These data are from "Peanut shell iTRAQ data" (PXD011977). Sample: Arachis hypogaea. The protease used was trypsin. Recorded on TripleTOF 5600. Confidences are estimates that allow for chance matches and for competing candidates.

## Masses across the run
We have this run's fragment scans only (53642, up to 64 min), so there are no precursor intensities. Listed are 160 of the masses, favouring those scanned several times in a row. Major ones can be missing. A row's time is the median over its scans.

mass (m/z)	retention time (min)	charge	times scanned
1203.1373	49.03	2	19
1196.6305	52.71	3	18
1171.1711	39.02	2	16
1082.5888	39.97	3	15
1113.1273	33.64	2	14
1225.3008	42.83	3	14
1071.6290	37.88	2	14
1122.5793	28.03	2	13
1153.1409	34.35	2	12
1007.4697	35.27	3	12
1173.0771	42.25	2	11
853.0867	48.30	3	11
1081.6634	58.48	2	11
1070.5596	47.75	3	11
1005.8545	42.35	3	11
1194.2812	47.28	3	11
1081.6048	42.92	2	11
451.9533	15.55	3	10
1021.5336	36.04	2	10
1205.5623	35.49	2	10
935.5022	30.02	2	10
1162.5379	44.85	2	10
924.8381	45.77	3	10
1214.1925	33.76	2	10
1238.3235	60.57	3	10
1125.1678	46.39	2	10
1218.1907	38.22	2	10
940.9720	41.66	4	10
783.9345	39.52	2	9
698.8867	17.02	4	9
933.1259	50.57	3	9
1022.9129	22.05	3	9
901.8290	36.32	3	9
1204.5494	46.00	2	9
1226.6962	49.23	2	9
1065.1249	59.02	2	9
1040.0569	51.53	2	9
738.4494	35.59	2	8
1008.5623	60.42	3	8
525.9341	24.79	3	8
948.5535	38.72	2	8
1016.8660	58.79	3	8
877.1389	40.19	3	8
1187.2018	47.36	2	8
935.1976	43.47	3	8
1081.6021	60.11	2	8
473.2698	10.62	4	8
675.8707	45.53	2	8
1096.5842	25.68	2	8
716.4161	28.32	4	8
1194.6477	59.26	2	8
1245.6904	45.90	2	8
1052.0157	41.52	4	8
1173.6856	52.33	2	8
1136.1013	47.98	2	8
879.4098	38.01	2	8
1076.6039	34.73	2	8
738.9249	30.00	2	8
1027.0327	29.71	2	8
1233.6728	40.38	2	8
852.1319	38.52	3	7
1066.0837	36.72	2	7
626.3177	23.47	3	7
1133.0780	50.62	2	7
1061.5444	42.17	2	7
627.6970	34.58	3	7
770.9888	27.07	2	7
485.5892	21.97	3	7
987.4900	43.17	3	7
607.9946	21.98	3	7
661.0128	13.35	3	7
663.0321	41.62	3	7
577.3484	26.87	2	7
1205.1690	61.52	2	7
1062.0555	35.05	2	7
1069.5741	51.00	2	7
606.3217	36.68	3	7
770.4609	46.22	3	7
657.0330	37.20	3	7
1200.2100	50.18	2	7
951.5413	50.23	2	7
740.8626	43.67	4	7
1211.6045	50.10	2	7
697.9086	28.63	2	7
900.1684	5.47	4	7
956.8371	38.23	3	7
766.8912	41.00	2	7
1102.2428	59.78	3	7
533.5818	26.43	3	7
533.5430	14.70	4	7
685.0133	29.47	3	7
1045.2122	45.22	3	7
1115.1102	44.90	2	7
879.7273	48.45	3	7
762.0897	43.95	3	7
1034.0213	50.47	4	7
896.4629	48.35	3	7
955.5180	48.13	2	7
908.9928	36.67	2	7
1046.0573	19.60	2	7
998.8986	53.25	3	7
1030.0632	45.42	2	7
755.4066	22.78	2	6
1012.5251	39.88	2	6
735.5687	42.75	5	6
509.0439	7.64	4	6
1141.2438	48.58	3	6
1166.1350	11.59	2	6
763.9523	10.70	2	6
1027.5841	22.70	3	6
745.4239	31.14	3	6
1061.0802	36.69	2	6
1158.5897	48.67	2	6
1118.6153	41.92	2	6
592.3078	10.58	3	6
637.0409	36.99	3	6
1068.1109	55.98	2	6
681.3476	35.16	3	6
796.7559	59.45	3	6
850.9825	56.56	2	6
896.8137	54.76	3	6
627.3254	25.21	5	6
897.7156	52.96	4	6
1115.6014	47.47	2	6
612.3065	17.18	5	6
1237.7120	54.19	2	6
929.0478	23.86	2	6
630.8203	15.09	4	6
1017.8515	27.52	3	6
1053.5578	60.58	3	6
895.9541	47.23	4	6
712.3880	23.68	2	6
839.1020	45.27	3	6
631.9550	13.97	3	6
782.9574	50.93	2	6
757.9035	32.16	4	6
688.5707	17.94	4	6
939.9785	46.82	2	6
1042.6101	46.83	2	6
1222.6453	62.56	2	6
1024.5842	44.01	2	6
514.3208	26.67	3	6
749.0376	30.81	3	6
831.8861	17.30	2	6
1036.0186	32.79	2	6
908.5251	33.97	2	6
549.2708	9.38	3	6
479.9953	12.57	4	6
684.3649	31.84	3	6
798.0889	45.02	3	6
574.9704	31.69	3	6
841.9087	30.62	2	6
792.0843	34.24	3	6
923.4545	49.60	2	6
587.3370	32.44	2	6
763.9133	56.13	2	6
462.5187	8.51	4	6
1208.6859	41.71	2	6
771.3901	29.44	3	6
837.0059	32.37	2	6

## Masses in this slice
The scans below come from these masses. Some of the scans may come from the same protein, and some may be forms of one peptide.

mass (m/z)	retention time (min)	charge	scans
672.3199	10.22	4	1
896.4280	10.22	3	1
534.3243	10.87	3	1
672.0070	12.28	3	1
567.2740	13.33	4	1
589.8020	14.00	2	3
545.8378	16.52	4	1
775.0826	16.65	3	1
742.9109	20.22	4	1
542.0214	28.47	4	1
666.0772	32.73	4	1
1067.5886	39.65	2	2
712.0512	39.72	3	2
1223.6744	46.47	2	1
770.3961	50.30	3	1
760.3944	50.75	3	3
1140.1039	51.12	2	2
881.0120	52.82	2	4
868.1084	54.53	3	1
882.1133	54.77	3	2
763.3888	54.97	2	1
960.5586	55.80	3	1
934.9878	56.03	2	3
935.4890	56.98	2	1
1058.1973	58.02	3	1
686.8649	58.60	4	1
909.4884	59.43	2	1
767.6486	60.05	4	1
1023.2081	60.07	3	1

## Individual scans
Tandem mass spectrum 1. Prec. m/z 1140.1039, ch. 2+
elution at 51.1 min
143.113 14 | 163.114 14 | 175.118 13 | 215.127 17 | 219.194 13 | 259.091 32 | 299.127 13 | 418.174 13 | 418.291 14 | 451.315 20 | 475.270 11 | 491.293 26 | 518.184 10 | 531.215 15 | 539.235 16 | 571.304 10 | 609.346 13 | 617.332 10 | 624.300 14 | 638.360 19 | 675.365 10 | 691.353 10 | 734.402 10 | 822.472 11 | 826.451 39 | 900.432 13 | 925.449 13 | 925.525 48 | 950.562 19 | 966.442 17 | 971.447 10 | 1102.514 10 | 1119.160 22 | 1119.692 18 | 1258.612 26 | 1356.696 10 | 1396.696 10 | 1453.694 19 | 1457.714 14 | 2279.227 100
Peak assignments: y1+ +R at 175.118 | y8+ at 826.451 | y9+ +V at 925.525 | y12+ +MSD at 1258.612 | y14+ +QA at 1457.714 | b1+ +(itraq8)-W at 491.293 | b2+ +F at 638.360 | b4+ +AL at 822.472 | internal QAMS at 418.174
Rank 1: (itraq8)-WFALQAMSDVPGNVANVR
Reliability: 0.90

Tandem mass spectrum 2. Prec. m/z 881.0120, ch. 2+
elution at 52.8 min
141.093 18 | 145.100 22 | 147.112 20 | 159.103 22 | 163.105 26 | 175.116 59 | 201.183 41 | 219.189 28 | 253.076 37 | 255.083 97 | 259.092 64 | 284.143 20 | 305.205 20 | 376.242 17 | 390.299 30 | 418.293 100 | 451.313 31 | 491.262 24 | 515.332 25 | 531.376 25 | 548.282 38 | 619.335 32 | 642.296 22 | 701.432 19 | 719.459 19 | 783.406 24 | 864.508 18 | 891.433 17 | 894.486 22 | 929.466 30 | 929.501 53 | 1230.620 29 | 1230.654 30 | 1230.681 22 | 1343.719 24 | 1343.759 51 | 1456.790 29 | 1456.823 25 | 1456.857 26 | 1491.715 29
Peak assignments: y1+ +R at 175.116 | y4+ +NLL at 515.332 | y8+ at 929.501 | y11+ +STI at 1230.654 | y12+ +I at 1343.719 | b1+ +(itraq8)-I at 418.293 | b2+ +I at 531.376 | b4+ +ST at 719.459 | b11-NH3+ at 1456.790 | a1+ at 390.299
Rank 1: (itraq8)-IISTIPGMENLLR
Reliability: 0.99

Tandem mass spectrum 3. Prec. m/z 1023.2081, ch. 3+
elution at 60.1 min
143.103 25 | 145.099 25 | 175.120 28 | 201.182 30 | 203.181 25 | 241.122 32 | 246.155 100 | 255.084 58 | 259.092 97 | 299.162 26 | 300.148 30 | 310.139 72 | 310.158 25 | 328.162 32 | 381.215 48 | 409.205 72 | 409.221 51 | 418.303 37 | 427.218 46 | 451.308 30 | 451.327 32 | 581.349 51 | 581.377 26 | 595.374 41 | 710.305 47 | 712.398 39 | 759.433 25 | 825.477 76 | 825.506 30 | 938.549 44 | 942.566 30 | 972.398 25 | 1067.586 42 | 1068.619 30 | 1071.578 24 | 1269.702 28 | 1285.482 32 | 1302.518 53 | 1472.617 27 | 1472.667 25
Peak assignments: y1+ +K(itraq8) at 451.327 | y3+ +SG at 595.374 | y6+ +AIY at 942.566 | y7+ +E at 1071.578 | b1+ +(itraq8)-L at 418.303 | b2+ +Y at 581.349 | b3+ +M at 712.398 | b4+ +L at 825.477 | b8+ at 1269.702 | y2-NH3++ at 246.155 | internal AAQG at 328.162
Rank 1: (itraq8)-LYMLIEMAAQGAQGGSAEAIYSGK(itraq8)
Reliability: 0.90

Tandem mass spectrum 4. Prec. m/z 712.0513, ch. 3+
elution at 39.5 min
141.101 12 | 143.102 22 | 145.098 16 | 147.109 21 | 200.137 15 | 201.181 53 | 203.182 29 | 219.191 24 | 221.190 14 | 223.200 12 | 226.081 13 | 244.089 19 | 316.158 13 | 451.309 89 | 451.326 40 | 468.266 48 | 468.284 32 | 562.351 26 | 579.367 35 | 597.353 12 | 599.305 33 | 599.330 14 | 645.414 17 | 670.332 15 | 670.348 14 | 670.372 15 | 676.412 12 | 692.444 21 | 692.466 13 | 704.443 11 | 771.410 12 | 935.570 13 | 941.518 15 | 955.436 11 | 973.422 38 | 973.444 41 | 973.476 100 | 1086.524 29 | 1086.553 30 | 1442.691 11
Peak assignments: y1+ +K(itraq8) at 451.326 | y2+ +Q at 579.367 | y3+ +L at 692.466 | y5+ +NE at 935.570 | b1+ +(itraq8)-Y at 468.284 | b2+ +M at 599.305 | b3+ +A at 670.348 | b4+ +T at 771.410 | b6+ +SD at 973.476 | b7+ +L at 1086.553 | b10+ +LNE at 1442.691 | y2-NH3+ at 562.351 | b6-H2O+ at 955.436
Rank 1: (itraq8)-YMATSDLLNELQK(itraq8)
Reliability: 0.99

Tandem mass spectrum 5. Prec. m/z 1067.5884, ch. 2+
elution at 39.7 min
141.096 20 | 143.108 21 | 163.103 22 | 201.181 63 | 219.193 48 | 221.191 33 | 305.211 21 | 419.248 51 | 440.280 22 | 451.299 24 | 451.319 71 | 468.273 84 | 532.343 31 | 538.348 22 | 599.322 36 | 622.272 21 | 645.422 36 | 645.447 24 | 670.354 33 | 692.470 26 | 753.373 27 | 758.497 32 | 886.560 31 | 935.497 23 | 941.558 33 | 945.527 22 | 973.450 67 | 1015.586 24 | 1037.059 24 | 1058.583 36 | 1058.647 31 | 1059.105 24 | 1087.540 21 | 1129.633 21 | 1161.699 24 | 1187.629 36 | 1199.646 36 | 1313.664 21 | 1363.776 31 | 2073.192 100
Same neutral mass as scan 4, at another charge and at about the same time. Recurring here: scan 4's b1+, b3+, y1+ and y3+.
Peak assignments: y1+ +K(itraq8) at 451.319 | y3+ +LQ at 692.470 | y7+ at 1161.699 | y9+ +SD at 1363.776 | b1+ +(itraq8)-Y at 468.273 | b2+ +M at 599.322 | b3+ +A at 670.354 | b6+ +TSD at 973.450 | b8+ +LL at 1199.646 | b9+ +N at 1313.664 | a1+ at 440.280 | parent-H2O++ at 1058.583 | tag ion at 305.211
Rank 1: (itraq8)-YMATSDLLNELQK(itraq8)
Reliability: 0.99

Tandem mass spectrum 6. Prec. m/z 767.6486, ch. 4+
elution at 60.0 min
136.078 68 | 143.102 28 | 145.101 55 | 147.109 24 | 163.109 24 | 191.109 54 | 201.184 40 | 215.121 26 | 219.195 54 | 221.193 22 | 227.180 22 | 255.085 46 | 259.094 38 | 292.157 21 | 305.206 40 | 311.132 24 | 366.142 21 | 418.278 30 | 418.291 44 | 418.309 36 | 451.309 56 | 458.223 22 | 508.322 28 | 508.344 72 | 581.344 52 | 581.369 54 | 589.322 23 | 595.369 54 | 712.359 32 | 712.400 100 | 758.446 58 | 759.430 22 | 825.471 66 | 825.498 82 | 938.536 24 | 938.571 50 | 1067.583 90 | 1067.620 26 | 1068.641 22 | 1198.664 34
Peak assignments: y1+ +K(itraq8) at 451.309 | y2+ +G at 508.344 | y3+ +S at 595.369 | y4+ +Y at 758.446 | b1+ +(itraq8)-L at 418.291 | b2+ +Y at 581.369 | b3+ +M at 712.400 | b4+ +L at 825.498 | b5+ +I at 938.571 | b6+ +E at 1067.620 | b7+ +M at 1198.664 | Imm-Y at 136.078
Rank 1: (itraq8)-LYMLIEMAAQGAQGGSAEAIYSGK(itraq8)
Reliability: 0.90

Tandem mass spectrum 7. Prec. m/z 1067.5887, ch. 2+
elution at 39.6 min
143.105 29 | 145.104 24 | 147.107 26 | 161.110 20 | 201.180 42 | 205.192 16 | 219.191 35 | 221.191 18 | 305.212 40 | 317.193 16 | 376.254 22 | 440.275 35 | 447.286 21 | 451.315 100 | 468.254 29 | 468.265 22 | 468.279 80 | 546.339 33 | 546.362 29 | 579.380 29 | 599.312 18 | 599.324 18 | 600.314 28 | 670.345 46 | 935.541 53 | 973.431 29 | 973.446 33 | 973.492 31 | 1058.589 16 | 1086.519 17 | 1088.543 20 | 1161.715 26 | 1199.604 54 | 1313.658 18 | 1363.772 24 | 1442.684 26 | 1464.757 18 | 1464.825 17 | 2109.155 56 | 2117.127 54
Same precursor as scan 5 and at about the same time. Recurring here: scan 5's b1+, b2+, b3+, b6+, b9+, y1+, y7+ and y9+.
Peak assignments: y1+ +K(itraq8) at 451.315 | y2+ +Q at 579.380 | y5+ +NEL at 935.541 | y7+ +LL at 1161.715 | y9+ +SD at 1363.772 | y10+ +T at 1464.825 | b1+ +(itraq8)-Y at 468.279 | b2+ +M at 599.312 | b3+ +A at 670.345 | b6+ +TSD at 973.446 | b7+ +L at 1086.519 | b8+ +L at 1199.604 | b9+ +N at 1313.658 | b10+ +E at 1442.684 | a1+ at 440.275 | parent-H2O++ at 1058.589 | tag ion at 305.212
Rank 1: (itraq8)-YMATSDLLNELQK(itraq8)
Reliability: 0.99

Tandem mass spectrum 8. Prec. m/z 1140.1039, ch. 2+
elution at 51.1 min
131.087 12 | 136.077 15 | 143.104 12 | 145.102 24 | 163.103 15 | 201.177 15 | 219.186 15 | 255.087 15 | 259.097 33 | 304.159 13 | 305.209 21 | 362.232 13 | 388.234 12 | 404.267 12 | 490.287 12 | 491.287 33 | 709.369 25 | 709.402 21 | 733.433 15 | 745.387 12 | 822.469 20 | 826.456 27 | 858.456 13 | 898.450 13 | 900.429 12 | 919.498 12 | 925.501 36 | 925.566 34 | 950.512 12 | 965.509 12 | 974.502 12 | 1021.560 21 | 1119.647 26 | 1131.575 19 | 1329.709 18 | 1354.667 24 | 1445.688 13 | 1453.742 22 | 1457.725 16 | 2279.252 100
Same precursor as scan 1 and at about the same time. Recurring here: that scan's b1+, b4+, y8+ and y14+.
Peak assignments: y3+ +NVR at 388.234 | y8+ at 826.456 | y14+ at 1457.725 | b1+ +(itraq8)-W at 491.287 | b3+ +FA at 709.402 | b4+ +L at 822.469 | b6+ +QA at 1021.560 | b9+ +MSD at 1354.667 | b10+ +V at 1453.742 | parent-NH3++ at 1131.575 | tag ion at 305.209
Rank 1: (itraq8)-WFALQAMSDVPGNVANVR
Reliability: 0.90

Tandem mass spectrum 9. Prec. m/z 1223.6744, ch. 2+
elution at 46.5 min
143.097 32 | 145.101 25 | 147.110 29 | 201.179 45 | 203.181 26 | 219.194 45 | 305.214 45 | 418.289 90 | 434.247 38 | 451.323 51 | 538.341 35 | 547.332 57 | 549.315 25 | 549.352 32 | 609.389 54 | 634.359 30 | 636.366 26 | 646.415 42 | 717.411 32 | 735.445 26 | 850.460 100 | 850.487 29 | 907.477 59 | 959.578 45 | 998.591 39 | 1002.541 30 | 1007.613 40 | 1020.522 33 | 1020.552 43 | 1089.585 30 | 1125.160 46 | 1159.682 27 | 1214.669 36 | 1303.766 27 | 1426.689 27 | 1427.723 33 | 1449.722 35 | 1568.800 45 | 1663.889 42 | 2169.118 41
Peak assignments: y1+ +K(itraq8) at 451.323 | y2+ +S at 538.341 | y3+ +A at 609.389 | y6+ +FEI at 998.591 | b1+ +(itraq8)-I at 418.289 | b3+ +MS at 636.366 | b4+ +V at 735.445 | b7-NH3+ at 1002.541 | b8-NH3+ at 1089.585 | parent-H2O++ at 1214.669 | tag ion at 305.214
Rank 1: (itraq8)-IMSVNGLSENVFEIASK(itraq8)
Reliability: 0.90

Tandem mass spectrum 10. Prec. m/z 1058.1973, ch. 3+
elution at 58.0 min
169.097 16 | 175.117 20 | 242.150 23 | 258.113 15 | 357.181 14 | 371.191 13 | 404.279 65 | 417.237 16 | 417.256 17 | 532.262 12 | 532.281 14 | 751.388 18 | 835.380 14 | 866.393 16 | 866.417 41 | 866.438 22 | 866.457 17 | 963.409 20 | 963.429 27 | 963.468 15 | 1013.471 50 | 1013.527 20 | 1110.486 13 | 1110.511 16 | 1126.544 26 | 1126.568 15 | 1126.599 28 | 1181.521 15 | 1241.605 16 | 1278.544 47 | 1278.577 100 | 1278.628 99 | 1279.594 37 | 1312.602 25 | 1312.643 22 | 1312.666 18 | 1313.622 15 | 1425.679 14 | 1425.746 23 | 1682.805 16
Peak assignments: y1+ +R at 175.117 | y3+ +LE at 417.237 | y4+ +D at 532.281 | y7+ +STD at 835.380 | y9+ +GA at 963.429 | y10+ +F at 1110.511 | y11+ +A at 1181.521 | y12+ +P at 1278.577 | b1+ +(itraq8)-V at 404.279 | b4+ +TMD at 751.388 | b5+ +D at 866.417 | b6+ +F at 1013.471 | b7+ +L at 1126.568 | b8+ +N(deam) at 1241.605 | b9+ +A at 1312.643 | b10+ +L at 1425.746 | b12+ +QE at 1682.805 | internal PA at 169.097 | internal LQ at 242.150 | internal LQE at 371.191
Rank 1: (itraq8)-VTMDDFLN(deam)ALQEVIPAFGASTDDLER
Reliability: 0.90

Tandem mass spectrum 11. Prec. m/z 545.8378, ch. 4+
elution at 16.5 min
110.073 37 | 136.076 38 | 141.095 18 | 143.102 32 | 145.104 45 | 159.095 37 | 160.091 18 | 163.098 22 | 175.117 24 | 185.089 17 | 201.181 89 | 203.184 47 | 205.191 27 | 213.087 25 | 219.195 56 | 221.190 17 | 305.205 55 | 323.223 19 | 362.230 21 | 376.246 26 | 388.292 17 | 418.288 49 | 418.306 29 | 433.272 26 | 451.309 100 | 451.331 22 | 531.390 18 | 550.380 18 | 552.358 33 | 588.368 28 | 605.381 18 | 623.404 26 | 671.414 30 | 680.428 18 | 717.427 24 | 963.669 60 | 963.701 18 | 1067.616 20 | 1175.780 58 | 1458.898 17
Peak assignments: y1+ +K(itraq8) at 451.309 | y2+ +T at 552.358 | y3+ +A at 623.404 | y11+++ at 588.368 | b2+ +(itraq8)-LL at 531.390 | b3+ +K(itraq8) at 963.669 | b5+ +PD at 1175.780 | b7++ +PS at 680.428 | b8+ +V at 1458.898 | y3-H2O+ at 605.381 | b7-H2O++ at 671.414
Rank 1: (itraq8)-LLK(itraq8)PDPSVVATK(itraq8)
Reliability: 0.99

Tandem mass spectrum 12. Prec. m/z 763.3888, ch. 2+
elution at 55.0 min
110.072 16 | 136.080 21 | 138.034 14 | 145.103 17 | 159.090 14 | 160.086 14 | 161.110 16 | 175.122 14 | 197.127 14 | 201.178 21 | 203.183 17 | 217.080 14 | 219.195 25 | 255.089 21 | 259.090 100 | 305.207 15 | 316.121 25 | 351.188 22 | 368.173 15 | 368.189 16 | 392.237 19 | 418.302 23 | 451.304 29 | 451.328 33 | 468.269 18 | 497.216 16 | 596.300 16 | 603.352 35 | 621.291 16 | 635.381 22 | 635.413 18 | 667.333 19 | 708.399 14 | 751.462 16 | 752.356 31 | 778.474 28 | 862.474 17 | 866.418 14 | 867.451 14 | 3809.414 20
Peak assignments: -
Rank 1: unidentified

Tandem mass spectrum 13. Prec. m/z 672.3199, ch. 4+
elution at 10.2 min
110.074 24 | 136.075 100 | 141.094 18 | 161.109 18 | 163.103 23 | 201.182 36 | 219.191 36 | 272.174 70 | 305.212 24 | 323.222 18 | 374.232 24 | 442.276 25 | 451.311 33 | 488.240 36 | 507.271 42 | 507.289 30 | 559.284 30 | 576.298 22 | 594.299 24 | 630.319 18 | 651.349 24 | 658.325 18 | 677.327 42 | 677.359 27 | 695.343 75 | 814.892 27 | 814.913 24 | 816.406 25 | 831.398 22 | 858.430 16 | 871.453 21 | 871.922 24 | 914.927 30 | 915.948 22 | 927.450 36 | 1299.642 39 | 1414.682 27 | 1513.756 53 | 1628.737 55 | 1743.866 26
Peak assignments: y2+ +PR at 272.174 | y4+ +SE at 488.240 | y5+ +A at 559.284 | y6+ +A at 630.319 | y8+ +SN at 831.398 | y12+ at 1299.642 | y13+ +D at 1414.682 | y14+ +V at 1513.756 | y15+ +D at 1628.737 | y15++ at 814.892 | y17++ +SL at 914.927 | b2+ +(itraq8)-SD at 507.271 | b3+ +S at 594.299 | b4+ +T at 695.343 | b5+ +Y at 858.430 | b3-H2O+ at 576.298 | b6-H2O+ at 927.450 | Imm-Y at 136.075 | tag ion at 305.212
Rank 1: (itraq8)-SDSTYSLDVDRPQSSNAASEPR
Reliability: 0.98

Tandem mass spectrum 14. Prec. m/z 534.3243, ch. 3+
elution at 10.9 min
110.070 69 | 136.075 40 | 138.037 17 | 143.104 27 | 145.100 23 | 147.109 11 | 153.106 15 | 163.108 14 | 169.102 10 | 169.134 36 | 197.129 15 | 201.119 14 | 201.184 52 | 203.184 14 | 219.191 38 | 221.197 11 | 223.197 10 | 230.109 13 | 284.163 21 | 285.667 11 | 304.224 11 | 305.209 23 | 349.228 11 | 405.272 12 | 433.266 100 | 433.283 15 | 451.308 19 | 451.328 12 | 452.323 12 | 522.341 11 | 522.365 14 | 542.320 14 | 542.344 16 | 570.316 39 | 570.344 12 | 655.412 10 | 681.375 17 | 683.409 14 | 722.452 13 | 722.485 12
Peak assignments: y1+ +K(itraq8) at 451.308 | y2+ +A at 522.365 | y4+ +SL at 722.485 | b1+ +(itraq8)-Q at 433.266 | b2+ +H at 570.316 | b2++ at 285.667 | b3+ +I at 683.409 | a1+ at 405.272 | a2+ at 542.344 | a3+ at 655.412 | Imm-H at 110.070 | tag ion at 305.209
Rank 1: (itraq8)-QHIPVSLAK(itraq8)
Reliability: 0.95

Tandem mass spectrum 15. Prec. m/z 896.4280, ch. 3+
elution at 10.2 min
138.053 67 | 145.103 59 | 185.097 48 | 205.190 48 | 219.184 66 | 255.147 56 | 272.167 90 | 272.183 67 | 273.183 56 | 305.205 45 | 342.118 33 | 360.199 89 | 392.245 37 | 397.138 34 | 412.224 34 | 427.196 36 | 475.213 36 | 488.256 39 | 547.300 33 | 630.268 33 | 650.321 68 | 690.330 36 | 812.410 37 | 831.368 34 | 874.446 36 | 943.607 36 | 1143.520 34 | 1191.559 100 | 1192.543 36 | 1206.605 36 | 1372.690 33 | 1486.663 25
Peak assignments: y2+ +PR at 272.167 | y4+ +SE at 488.256 | y11+ at 1143.520 | y12++ +R at 650.321 | b1+ +(itraq8)-S at 392.245 | y2-NH3+ at 255.147 | b12-NH3++ at 812.410
Rank 1: (itraq8)-SDSTYSLDVDRPQSSNAASEPR picked at isotope +1
Reliability: 0.60

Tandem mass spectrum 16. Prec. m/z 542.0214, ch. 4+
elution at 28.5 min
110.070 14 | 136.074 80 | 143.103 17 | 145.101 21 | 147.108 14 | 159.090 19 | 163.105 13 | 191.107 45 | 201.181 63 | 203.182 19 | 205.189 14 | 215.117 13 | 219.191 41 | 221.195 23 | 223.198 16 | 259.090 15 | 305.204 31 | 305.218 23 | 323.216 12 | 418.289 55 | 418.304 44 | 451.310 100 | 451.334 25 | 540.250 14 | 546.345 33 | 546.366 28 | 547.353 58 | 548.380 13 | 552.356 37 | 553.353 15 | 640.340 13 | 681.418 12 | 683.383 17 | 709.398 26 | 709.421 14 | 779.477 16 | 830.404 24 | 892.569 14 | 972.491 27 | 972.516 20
Peak assignments: -
Rank 1: none found

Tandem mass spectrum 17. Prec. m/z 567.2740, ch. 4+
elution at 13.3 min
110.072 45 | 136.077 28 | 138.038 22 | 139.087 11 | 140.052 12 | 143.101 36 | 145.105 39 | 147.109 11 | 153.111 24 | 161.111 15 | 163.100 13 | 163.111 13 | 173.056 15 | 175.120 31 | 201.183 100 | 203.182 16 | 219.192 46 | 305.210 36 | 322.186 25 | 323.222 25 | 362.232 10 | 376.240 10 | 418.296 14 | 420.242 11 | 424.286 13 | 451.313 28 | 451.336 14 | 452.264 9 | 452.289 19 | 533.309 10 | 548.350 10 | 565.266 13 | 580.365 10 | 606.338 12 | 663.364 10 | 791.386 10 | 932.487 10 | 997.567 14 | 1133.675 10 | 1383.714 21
Peak assignments: y1+ +R at 175.120 | y2+ +F at 322.186 | y4+ +NE at 565.266 | y5+ +K(itraq8) at 997.567 | y7++ +VD at 606.338 | y9+ +GD at 1383.714 | b1+ +(itraq8)-F at 452.289 | a1+ at 424.286 | tag ion at 305.210
Rank 1: (itraq8)-FDGDGSGDVDK(itraq8)NEFR
Reliability: 0.99

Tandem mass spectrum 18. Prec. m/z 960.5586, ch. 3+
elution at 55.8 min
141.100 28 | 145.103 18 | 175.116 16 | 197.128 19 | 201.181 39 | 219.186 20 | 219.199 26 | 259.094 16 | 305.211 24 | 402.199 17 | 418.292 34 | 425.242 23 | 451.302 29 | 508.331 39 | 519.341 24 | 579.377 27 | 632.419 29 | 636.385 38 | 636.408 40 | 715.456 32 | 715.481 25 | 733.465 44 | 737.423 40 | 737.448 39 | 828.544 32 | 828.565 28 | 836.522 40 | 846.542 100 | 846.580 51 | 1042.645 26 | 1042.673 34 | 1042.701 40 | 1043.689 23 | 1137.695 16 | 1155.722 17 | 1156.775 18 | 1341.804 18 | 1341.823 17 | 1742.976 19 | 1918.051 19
Peak assignments: y2+ +GK(itraq8) at 508.331 | y3+ +A at 579.377 | y4+ +G at 636.408 | y5+ +T at 737.448 | y6+ +V at 836.522 | b1+ +(itraq8)-I at 418.292 | b2+ +T at 519.341 | b3+ +L at 632.419 | b4+ +T at 733.465 | b5+ +L at 846.542 | b7+ +PV at 1042.673 | b10+ +IN(deam)A at 1341.823 | b14+ at 1742.976 | b4-H2O+ at 715.456 | b5-H2O+ at 828.544 | tag ion at 305.211
Rank 1: (itraq8)-ITLTLPVIN(deam)ASSNIAMVVTGAGK(itraq8)
Reliability: 0.85
Also possible: (itraq8)-ITLTLPVINASSNIAMVVTGAGK(itraq8) picked at isotope +1 0.05

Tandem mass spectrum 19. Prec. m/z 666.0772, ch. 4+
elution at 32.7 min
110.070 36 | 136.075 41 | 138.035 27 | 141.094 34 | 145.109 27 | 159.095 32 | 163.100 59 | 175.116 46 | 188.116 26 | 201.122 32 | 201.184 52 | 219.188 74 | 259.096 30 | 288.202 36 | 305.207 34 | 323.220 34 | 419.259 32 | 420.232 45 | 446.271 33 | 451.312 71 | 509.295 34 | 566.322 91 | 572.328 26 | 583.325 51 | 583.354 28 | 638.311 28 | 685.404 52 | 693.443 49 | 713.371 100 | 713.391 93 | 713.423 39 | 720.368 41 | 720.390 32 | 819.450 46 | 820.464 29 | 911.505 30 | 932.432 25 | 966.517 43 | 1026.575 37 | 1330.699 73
Peak assignments: y1+ +R at 175.116 | y2+ +I at 288.202 | y4+ +SA at 446.271 | y5+ +H at 583.325 | y6+ +H at 720.390 | y7+ +V at 819.450 | y8+ +F at 966.517 | b2+ +(itraq8)-GF at 509.295 | b3+ +G at 566.322 | b4+ +F at 713.391 | Imm-H at 110.070
Rank 1: (itraq8)-GFGFIAPDDGGEDLFVHHSAIR
Reliability: 0.90

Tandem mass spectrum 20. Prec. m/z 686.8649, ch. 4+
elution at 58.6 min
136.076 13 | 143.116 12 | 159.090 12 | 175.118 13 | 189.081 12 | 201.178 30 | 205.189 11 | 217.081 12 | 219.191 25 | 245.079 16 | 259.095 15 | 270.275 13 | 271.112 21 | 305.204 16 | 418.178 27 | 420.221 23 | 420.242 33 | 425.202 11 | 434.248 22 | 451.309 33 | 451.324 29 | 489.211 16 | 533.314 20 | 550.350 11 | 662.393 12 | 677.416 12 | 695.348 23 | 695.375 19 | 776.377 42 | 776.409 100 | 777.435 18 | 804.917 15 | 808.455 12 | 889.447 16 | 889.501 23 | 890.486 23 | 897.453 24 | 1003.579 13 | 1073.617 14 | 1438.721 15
Peak assignments: y1+ +R at 175.118 | y6+ at 777.435 | y13+ at 1438.721 | y14++ +I at 776.409 | y15++ +G at 804.917 | b1+ +(itraq8)-E at 434.248 | b3+ +FN at 695.375 | b4+ +L at 808.455
Rank 1: (itraq8)-EFNLQSLGIGGLSAEFADIFRR
Reliability: 0.90

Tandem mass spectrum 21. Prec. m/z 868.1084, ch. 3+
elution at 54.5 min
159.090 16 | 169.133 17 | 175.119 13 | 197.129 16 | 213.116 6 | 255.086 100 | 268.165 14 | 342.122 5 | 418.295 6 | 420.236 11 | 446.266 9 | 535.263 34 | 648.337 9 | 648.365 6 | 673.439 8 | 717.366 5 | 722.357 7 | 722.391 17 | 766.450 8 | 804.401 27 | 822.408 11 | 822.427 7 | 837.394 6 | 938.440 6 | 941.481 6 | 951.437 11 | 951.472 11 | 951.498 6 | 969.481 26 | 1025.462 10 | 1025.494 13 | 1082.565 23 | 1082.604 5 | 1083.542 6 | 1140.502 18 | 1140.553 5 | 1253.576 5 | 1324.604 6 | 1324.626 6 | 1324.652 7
Peak assignments: y1+ +R at 175.119 | y4+ +ASI at 446.266 | y6+ +FE at 722.391 | y7+ +D at 837.394 | y8+ +T at 938.440 | y9+ +S at 1025.494 | y10+ +D at 1140.502 | y11+ +I at 1253.576 | y12+ +A at 1324.626 | b1+ +(itraq8)-D at 420.236 | b2+ +D at 535.263 | b3+ +I at 648.337 | b5+ +SS at 822.408 | b6+ +F at 969.481 | b7+ +L at 1082.565 | y20-NH3++ at 1083.542 | b4-H2O+ at 717.366 | b5-H2O+ at 804.401 | b6-H2O+ at 951.472 | a6+ at 941.481 | internal PV-CO at 169.133 | internal PV at 197.129 | internal PVA at 268.165
Rank 1: (itraq8)-DDISSFLPVAIDSTDFEASIR
Reliability: 0.99

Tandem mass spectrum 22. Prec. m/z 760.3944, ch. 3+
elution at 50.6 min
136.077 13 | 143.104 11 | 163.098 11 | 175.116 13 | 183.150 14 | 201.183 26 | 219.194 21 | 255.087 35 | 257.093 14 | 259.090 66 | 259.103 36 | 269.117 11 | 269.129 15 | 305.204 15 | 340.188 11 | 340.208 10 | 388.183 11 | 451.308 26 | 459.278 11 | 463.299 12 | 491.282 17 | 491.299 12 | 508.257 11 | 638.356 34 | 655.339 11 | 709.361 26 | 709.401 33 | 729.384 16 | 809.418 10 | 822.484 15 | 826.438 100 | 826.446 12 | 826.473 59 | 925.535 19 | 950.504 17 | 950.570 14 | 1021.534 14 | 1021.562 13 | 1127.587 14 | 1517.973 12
Same neutral mass as scan 1, in a different charge state. Shared peaks include that scan's b1+, b2+, b4+, y1+, y8+ and y9+.
Peak assignments: y1+ +R at 175.116 | y8+ at 826.446 | y9+ +V at 925.535 | y11+ +SD at 1127.587 | b1+ +(itraq8)-W at 491.299 | b2+ +F at 638.356 | b3+ +A at 709.401 | b4+ +L at 822.484 | b6+ +QA at 1021.562 | y8-NH3+ at 809.418 | a1+ at 463.299
Rank 1: (itraq8)-WFALQAMSDVPGNVANVR
Reliability: 0.99

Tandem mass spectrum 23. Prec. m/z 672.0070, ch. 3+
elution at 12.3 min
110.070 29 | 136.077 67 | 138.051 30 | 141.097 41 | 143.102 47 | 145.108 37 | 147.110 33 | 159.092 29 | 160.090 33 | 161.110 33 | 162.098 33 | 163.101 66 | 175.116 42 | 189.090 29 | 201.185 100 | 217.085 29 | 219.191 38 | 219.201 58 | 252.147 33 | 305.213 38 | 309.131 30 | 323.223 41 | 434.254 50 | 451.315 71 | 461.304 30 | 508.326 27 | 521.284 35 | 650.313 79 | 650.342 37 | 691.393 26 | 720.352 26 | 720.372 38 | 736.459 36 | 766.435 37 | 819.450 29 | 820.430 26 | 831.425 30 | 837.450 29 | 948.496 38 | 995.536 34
Peak assignments: y1+ +R at 175.116 | y7+ at 766.435 | b1+ +(itraq8)-E at 434.254 | b2+ +S at 521.284 | b3+ +E at 650.342 | b5+ +IG at 820.430 | b6+ +Q at 948.496 | Imm-H at 110.070 | tag ion at 305.213
Rank 1: (itraq8)-ESEIGQANN(deam)GGNLLHR
Reliability: 0.60
Also possible: (itraq8)-ESEIGQANNGGNLLHR picked at isotope +1 0.05

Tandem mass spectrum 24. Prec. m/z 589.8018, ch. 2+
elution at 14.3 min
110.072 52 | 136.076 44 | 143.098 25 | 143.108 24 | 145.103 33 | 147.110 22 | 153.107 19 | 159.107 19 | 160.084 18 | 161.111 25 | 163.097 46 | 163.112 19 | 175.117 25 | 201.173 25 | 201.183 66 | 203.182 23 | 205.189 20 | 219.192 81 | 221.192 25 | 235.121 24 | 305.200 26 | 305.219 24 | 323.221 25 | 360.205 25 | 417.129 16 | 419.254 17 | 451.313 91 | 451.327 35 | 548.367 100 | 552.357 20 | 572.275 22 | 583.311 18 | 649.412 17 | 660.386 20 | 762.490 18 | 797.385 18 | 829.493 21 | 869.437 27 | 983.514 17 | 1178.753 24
Peak assignments: -
Rank 1: unassigned

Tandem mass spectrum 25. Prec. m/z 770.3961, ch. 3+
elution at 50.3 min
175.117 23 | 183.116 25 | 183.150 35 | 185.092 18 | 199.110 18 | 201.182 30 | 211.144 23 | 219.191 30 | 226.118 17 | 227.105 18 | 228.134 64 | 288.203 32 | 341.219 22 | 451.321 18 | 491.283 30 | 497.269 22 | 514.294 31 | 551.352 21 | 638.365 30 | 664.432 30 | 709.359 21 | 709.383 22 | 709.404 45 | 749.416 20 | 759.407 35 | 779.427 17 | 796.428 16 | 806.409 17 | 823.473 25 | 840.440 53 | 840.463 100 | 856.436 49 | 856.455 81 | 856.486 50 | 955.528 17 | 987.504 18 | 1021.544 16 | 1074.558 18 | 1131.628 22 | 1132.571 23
Peak assignments: y1+ +R at 175.117 | y7+ at 759.407 | y8+ +P at 856.455 | y9+ +V at 955.528 | b1+ +(itraq8)-W at 491.283 | b2+ +F at 638.365 | b3+ +A at 709.404
Rank 1: (itraq8)-WFALQAMSDVPSNVANVR
Reliability: 0.90

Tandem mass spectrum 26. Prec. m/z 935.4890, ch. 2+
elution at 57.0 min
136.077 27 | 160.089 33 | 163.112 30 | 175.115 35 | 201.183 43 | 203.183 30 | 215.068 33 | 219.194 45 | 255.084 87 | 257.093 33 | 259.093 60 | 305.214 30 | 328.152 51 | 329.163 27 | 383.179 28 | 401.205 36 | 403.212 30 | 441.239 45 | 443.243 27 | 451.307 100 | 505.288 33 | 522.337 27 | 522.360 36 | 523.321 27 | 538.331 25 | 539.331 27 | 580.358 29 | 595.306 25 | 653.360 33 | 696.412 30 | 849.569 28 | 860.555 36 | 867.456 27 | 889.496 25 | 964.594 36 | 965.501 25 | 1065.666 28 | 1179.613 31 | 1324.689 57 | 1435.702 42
Peak assignments: y12+ at 1435.702 | b2+ +(itraq8)-EA at 505.288 | b7+ at 1179.613 | y8-NH3++ at 443.243 | tag ion at 305.214
Rank 1: (itraq8)-EAFEWLVGEIESR picked at isotope +1
Reliability: 0.40
Also possible: (itraq8)-EQEAMSRAEVLFR 0.10

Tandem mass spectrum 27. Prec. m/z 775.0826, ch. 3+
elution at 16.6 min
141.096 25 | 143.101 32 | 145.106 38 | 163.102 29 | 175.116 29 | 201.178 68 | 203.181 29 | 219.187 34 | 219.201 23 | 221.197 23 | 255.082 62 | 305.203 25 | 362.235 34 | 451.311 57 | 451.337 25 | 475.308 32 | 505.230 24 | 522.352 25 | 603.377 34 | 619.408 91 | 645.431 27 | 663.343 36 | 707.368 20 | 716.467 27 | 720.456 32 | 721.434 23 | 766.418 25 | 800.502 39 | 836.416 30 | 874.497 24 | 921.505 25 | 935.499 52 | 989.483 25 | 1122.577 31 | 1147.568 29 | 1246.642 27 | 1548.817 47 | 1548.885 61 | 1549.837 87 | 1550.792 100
Peak assignments: -
Rank 1: none found

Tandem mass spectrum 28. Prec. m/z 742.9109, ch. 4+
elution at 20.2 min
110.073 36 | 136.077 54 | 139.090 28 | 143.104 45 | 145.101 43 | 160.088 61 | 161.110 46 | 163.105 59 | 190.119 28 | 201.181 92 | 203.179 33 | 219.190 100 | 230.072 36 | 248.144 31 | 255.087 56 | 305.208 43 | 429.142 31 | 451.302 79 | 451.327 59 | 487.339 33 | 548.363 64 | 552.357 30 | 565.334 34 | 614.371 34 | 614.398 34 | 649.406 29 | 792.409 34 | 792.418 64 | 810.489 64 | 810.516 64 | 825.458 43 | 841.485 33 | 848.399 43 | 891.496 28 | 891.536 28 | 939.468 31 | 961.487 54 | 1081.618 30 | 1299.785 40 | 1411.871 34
Peak assignments: y1+ +K(itraq8) at 451.327 | y2+ +Y at 614.371 | y4+ +PV at 810.516 | b5+ at 792.418 | b6+ +F at 939.468 | Imm-Y at 136.077
Rank 1: (itraq8)-SGTNQFSSSDAGLLGK(itraq8)PVYK(itraq8)
Reliability: 0.90

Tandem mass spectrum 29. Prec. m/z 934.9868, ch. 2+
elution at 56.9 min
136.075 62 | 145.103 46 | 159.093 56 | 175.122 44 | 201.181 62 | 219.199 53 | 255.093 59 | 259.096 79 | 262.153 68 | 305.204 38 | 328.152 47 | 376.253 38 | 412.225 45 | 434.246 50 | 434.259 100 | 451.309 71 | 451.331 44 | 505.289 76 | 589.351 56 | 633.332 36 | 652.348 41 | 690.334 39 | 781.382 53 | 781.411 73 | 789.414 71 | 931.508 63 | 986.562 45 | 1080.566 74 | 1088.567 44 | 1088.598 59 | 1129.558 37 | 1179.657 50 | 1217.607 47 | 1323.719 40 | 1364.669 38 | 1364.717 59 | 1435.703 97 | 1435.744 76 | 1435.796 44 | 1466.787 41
Peak assignments: y1+ +R at 175.122 | y2+ +S at 262.153 | y5+ +EIE at 633.332 | y6+ +G at 690.334 | y7+ +V at 789.414 | y9+ +WL at 1088.567 | y10+ +E at 1217.607 | y11+ +F at 1364.669 | y12+ +A at 1435.703 | b1+ +(itraq8)-E at 434.259 | b2+ +A at 505.289 | b3+ +F at 652.348 | b4+ +E at 781.411 | b6+ +WL at 1080.566 | b7+ +V at 1179.657 | Imm-W at 159.093
Rank 1: (itraq8)-EAFEWLVGEIESR
Reliability: 0.99

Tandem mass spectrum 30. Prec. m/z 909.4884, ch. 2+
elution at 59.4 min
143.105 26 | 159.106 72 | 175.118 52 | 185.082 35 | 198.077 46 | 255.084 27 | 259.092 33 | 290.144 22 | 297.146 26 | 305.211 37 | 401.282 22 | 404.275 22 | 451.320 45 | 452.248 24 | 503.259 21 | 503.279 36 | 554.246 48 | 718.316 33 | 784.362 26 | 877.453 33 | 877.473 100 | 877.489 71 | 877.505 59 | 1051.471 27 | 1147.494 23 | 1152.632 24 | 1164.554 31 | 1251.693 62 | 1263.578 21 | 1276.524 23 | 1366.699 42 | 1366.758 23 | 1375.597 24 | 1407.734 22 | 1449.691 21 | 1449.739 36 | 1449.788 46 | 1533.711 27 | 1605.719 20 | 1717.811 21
Peak assignments: y1+ +R at 175.118 | y3+ +LL at 401.282 | y8++ at 503.279 | y9+ +F at 1152.632 | y10+ +V at 1251.693 | y11+ +D at 1366.758 | b1+ +(itraq8)-M(ox) at 452.248 | parent-CH4SO++ at 877.489 | tag ion at 305.211
Rank 1: (itraq8)-M(ox)DVFNTFIELLR
Reliability: 0.90

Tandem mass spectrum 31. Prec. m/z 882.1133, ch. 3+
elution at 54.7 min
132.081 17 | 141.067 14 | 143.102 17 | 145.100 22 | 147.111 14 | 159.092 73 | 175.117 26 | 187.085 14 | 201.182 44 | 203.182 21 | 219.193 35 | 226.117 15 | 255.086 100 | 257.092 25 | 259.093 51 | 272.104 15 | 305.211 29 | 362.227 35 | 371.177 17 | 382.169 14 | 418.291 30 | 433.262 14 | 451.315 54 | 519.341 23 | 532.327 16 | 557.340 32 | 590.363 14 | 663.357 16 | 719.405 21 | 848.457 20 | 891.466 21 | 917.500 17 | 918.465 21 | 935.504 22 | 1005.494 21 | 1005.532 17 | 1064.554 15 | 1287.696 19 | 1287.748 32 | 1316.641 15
Peak assignments: y1+ +K(itraq8) at 451.315 | b2+ +(itraq8)-TL at 519.341 | b5+ +AEE at 848.457 | b6+ +S at 935.504 | b6-H2O+ at 917.500 | b7-H2O+ at 1064.554 | Imm-W at 159.092 | tag ion at 305.211
Rank 1: (itraq8)-TLAEESFFSWFGETEQK(itraq8)
Reliability: 0.90

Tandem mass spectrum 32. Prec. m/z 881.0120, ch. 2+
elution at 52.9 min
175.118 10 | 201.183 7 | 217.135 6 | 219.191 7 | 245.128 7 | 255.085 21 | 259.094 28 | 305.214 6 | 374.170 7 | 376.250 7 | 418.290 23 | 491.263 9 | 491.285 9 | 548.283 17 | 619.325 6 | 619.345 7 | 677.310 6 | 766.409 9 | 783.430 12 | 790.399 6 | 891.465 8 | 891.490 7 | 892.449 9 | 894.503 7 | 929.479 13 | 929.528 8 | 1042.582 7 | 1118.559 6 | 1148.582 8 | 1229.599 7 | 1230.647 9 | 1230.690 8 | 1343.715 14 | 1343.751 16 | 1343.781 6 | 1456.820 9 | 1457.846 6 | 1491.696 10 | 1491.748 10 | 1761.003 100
The same precursor as scan 2 and at about the same time. The peaks in common include scan 2's b1+, y1+ and y11+.
Peak assignments: y1+ +R at 175.118 | y8+ at 929.479 | y9+ +I at 1042.582 | y11+ +ST at 1230.647 | y12+ +I at 1343.751 | b1+ +(itraq8)-I at 418.290 | b10-NH3+ at 1343.715 | b11-NH3+ at 1456.820 | tag ion at 305.214
Rank 1: (itraq8)-IISTIPGMENLLR
Reliability: 0.90

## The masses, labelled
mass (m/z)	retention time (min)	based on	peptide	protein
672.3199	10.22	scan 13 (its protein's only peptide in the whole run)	(itraq8)-SDSTYSLDVDRPQSSNAASEPR	non-specific serine/threonine protein kinase (A0A445A7V6) (rests on one peptide)
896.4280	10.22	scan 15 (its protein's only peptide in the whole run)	(itraq8)-SDSTYSLDVDRPQSSNAASEPR picked at isotope +1 (uncertain)	non-specific serine/threonine protein kinase (A0A445A7V6), if the peptide is right (rests on one peptide)
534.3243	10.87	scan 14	(itraq8)-QHIPVSLAK(itraq8)	Probable 6-phosphogluconolactonase (A0A445BSF3)
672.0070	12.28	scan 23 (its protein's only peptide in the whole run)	(itraq8)-ESEIGQANN(deam)GGNLLHR (uncertain)	non-specific serine/threonine protein kinase (A0A445A7V6), if the peptide is right (rests on one peptide)
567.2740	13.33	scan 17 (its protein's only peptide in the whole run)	(itraq8)-FDGDGSGDVDK(itraq8)NEFR	EF-hand domain-containing protein (A0A445EUE7) (rests on one peptide)
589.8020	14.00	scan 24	not assigned	-
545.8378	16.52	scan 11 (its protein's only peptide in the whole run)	(itraq8)-LLK(itraq8)PDPSVVATK(itraq8)	Alpha-dioxygenase (A0A444Z2M2) (rests on one peptide)
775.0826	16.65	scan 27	not assigned	-
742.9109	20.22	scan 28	(itraq8)-SGTNQFSSSDAGLLGK(itraq8)PVYK(itraq8)	GBF-interacting protein 1 N-terminal domain-containing protein (A0A444ZDI8)
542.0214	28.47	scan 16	not assigned	-
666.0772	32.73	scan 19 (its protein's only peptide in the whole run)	(itraq8)-GFGFIAPDDGGEDLFVHHSAIR	Uncharacterized protein (A0A445BT49) (rests on one peptide)
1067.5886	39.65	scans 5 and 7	(itraq8)-YMATSDLLNELQK(itraq8)	Cullin-associated NEDD8-dissociated protein 1 (A0A445EL13)
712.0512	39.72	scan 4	(itraq8)-YMATSDLLNELQK(itraq8)	Cullin-associated NEDD8-dissociated protein 1 (A0A445EL13)
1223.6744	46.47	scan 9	(itraq8)-IMSVNGLSENVFEIASK(itraq8)	Puromycin-sensitive aminopeptidase (A0A444ZZ57)
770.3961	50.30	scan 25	(itraq8)-WFALQAMSDVPSNVANVR	Puromycin-sensitive aminopeptidase (A0A444ZZ57)
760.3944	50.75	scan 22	(itraq8)-WFALQAMSDVPGNVANVR	a variant or close relative of Puromycin-sensitive aminopeptidase (A0A444ZZ57)
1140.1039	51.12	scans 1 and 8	(itraq8)-WFALQAMSDVPGNVANVR	a variant or close relative of Puromycin-sensitive aminopeptidase (A0A444ZZ57)
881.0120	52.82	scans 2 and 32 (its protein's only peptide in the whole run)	(itraq8)-IISTIPGMENLLR	Glycosyltransferase (A0A444WVV9) (rests on one peptide)
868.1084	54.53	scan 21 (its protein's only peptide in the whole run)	(itraq8)-DDISSFLPVAIDSTDFEASIR	Uncharacterized protein (A0A445CLQ3) (rests on one peptide)
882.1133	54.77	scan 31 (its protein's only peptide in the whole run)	(itraq8)-TLAEESFFSWFGETEQK(itraq8)	NAP1-related protein (A0A444ZQ09) (rests on one peptide)
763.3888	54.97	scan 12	not assigned	-
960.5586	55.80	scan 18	(itraq8)-ITLTLPVIN(deam)ASSNIAMVVTGAGK(itraq8)	Probable 6-phosphogluconolactonase (A0A445BSF3)
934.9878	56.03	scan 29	(itraq8)-EAFEWLVGEIESR	DNA-directed RNA polymerase subunit (A0A444WUU3)
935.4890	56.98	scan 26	(itraq8)-EAFEWLVGEIESR picked at isotope +1 (only a guess)	DNA-directed RNA polymerase subunit (A0A444WUU3), if the peptide is right
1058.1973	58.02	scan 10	(itraq8)-VTMDDFLN(deam)ALQEVIPAFGASTDDLER	Vesicle-fusing ATPase (A0A444ZWR3)
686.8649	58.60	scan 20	(itraq8)-EFNLQSLGIGGLSAEFADIFRR	Vesicle-fusing ATPase (A0A444ZWR3)
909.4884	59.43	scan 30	(itraq8)-M(ox)DVFNTFIELLR	Cullin-associated NEDD8-dissociated protein 1 (A0A445EL13)
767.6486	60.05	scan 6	(itraq8)-LYMLIEMAAQGAQGGSAEAIYSGK(itraq8)	Vesicle-fusing ATPase (A0A444ZWR3)
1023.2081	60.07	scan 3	(itraq8)-LYMLIEMAAQGAQGGSAEAIYSGK(itraq8)	Vesicle-fusing ATPase (A0A444ZWR3)

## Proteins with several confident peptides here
- Scans 1, 8, 9, 22 and 25: 3 peptides of Puromycin-sensitive aminopeptidase (Ahy_B03g064170, A0A444ZZ57) or of its close relatives.
- Scans 3, 6, 10 and 20: 3 peptides of Vesicle-fusing ATPase (Ahy_B03g063224, A0A444ZWR3). These scans cover residues 218-239, 479-504 and 708-731 of its 748 residues.
- Scans 4, 5, 7 and 30: 2 peptides of Cullin-associated NEDD8-dissociated protein 1 (Ahy_A01g000611, A0A445EL13). These scans cover residues 22-34 and 387-398 of its 1217 residues.
- Scans 14 and 18: 2 peptides of Probable 6-phosphogluconolactonase (Ahy_A08g037935, A0A445BSF3). These scans cover residues 83-91 and 256-278 of its 323 residues.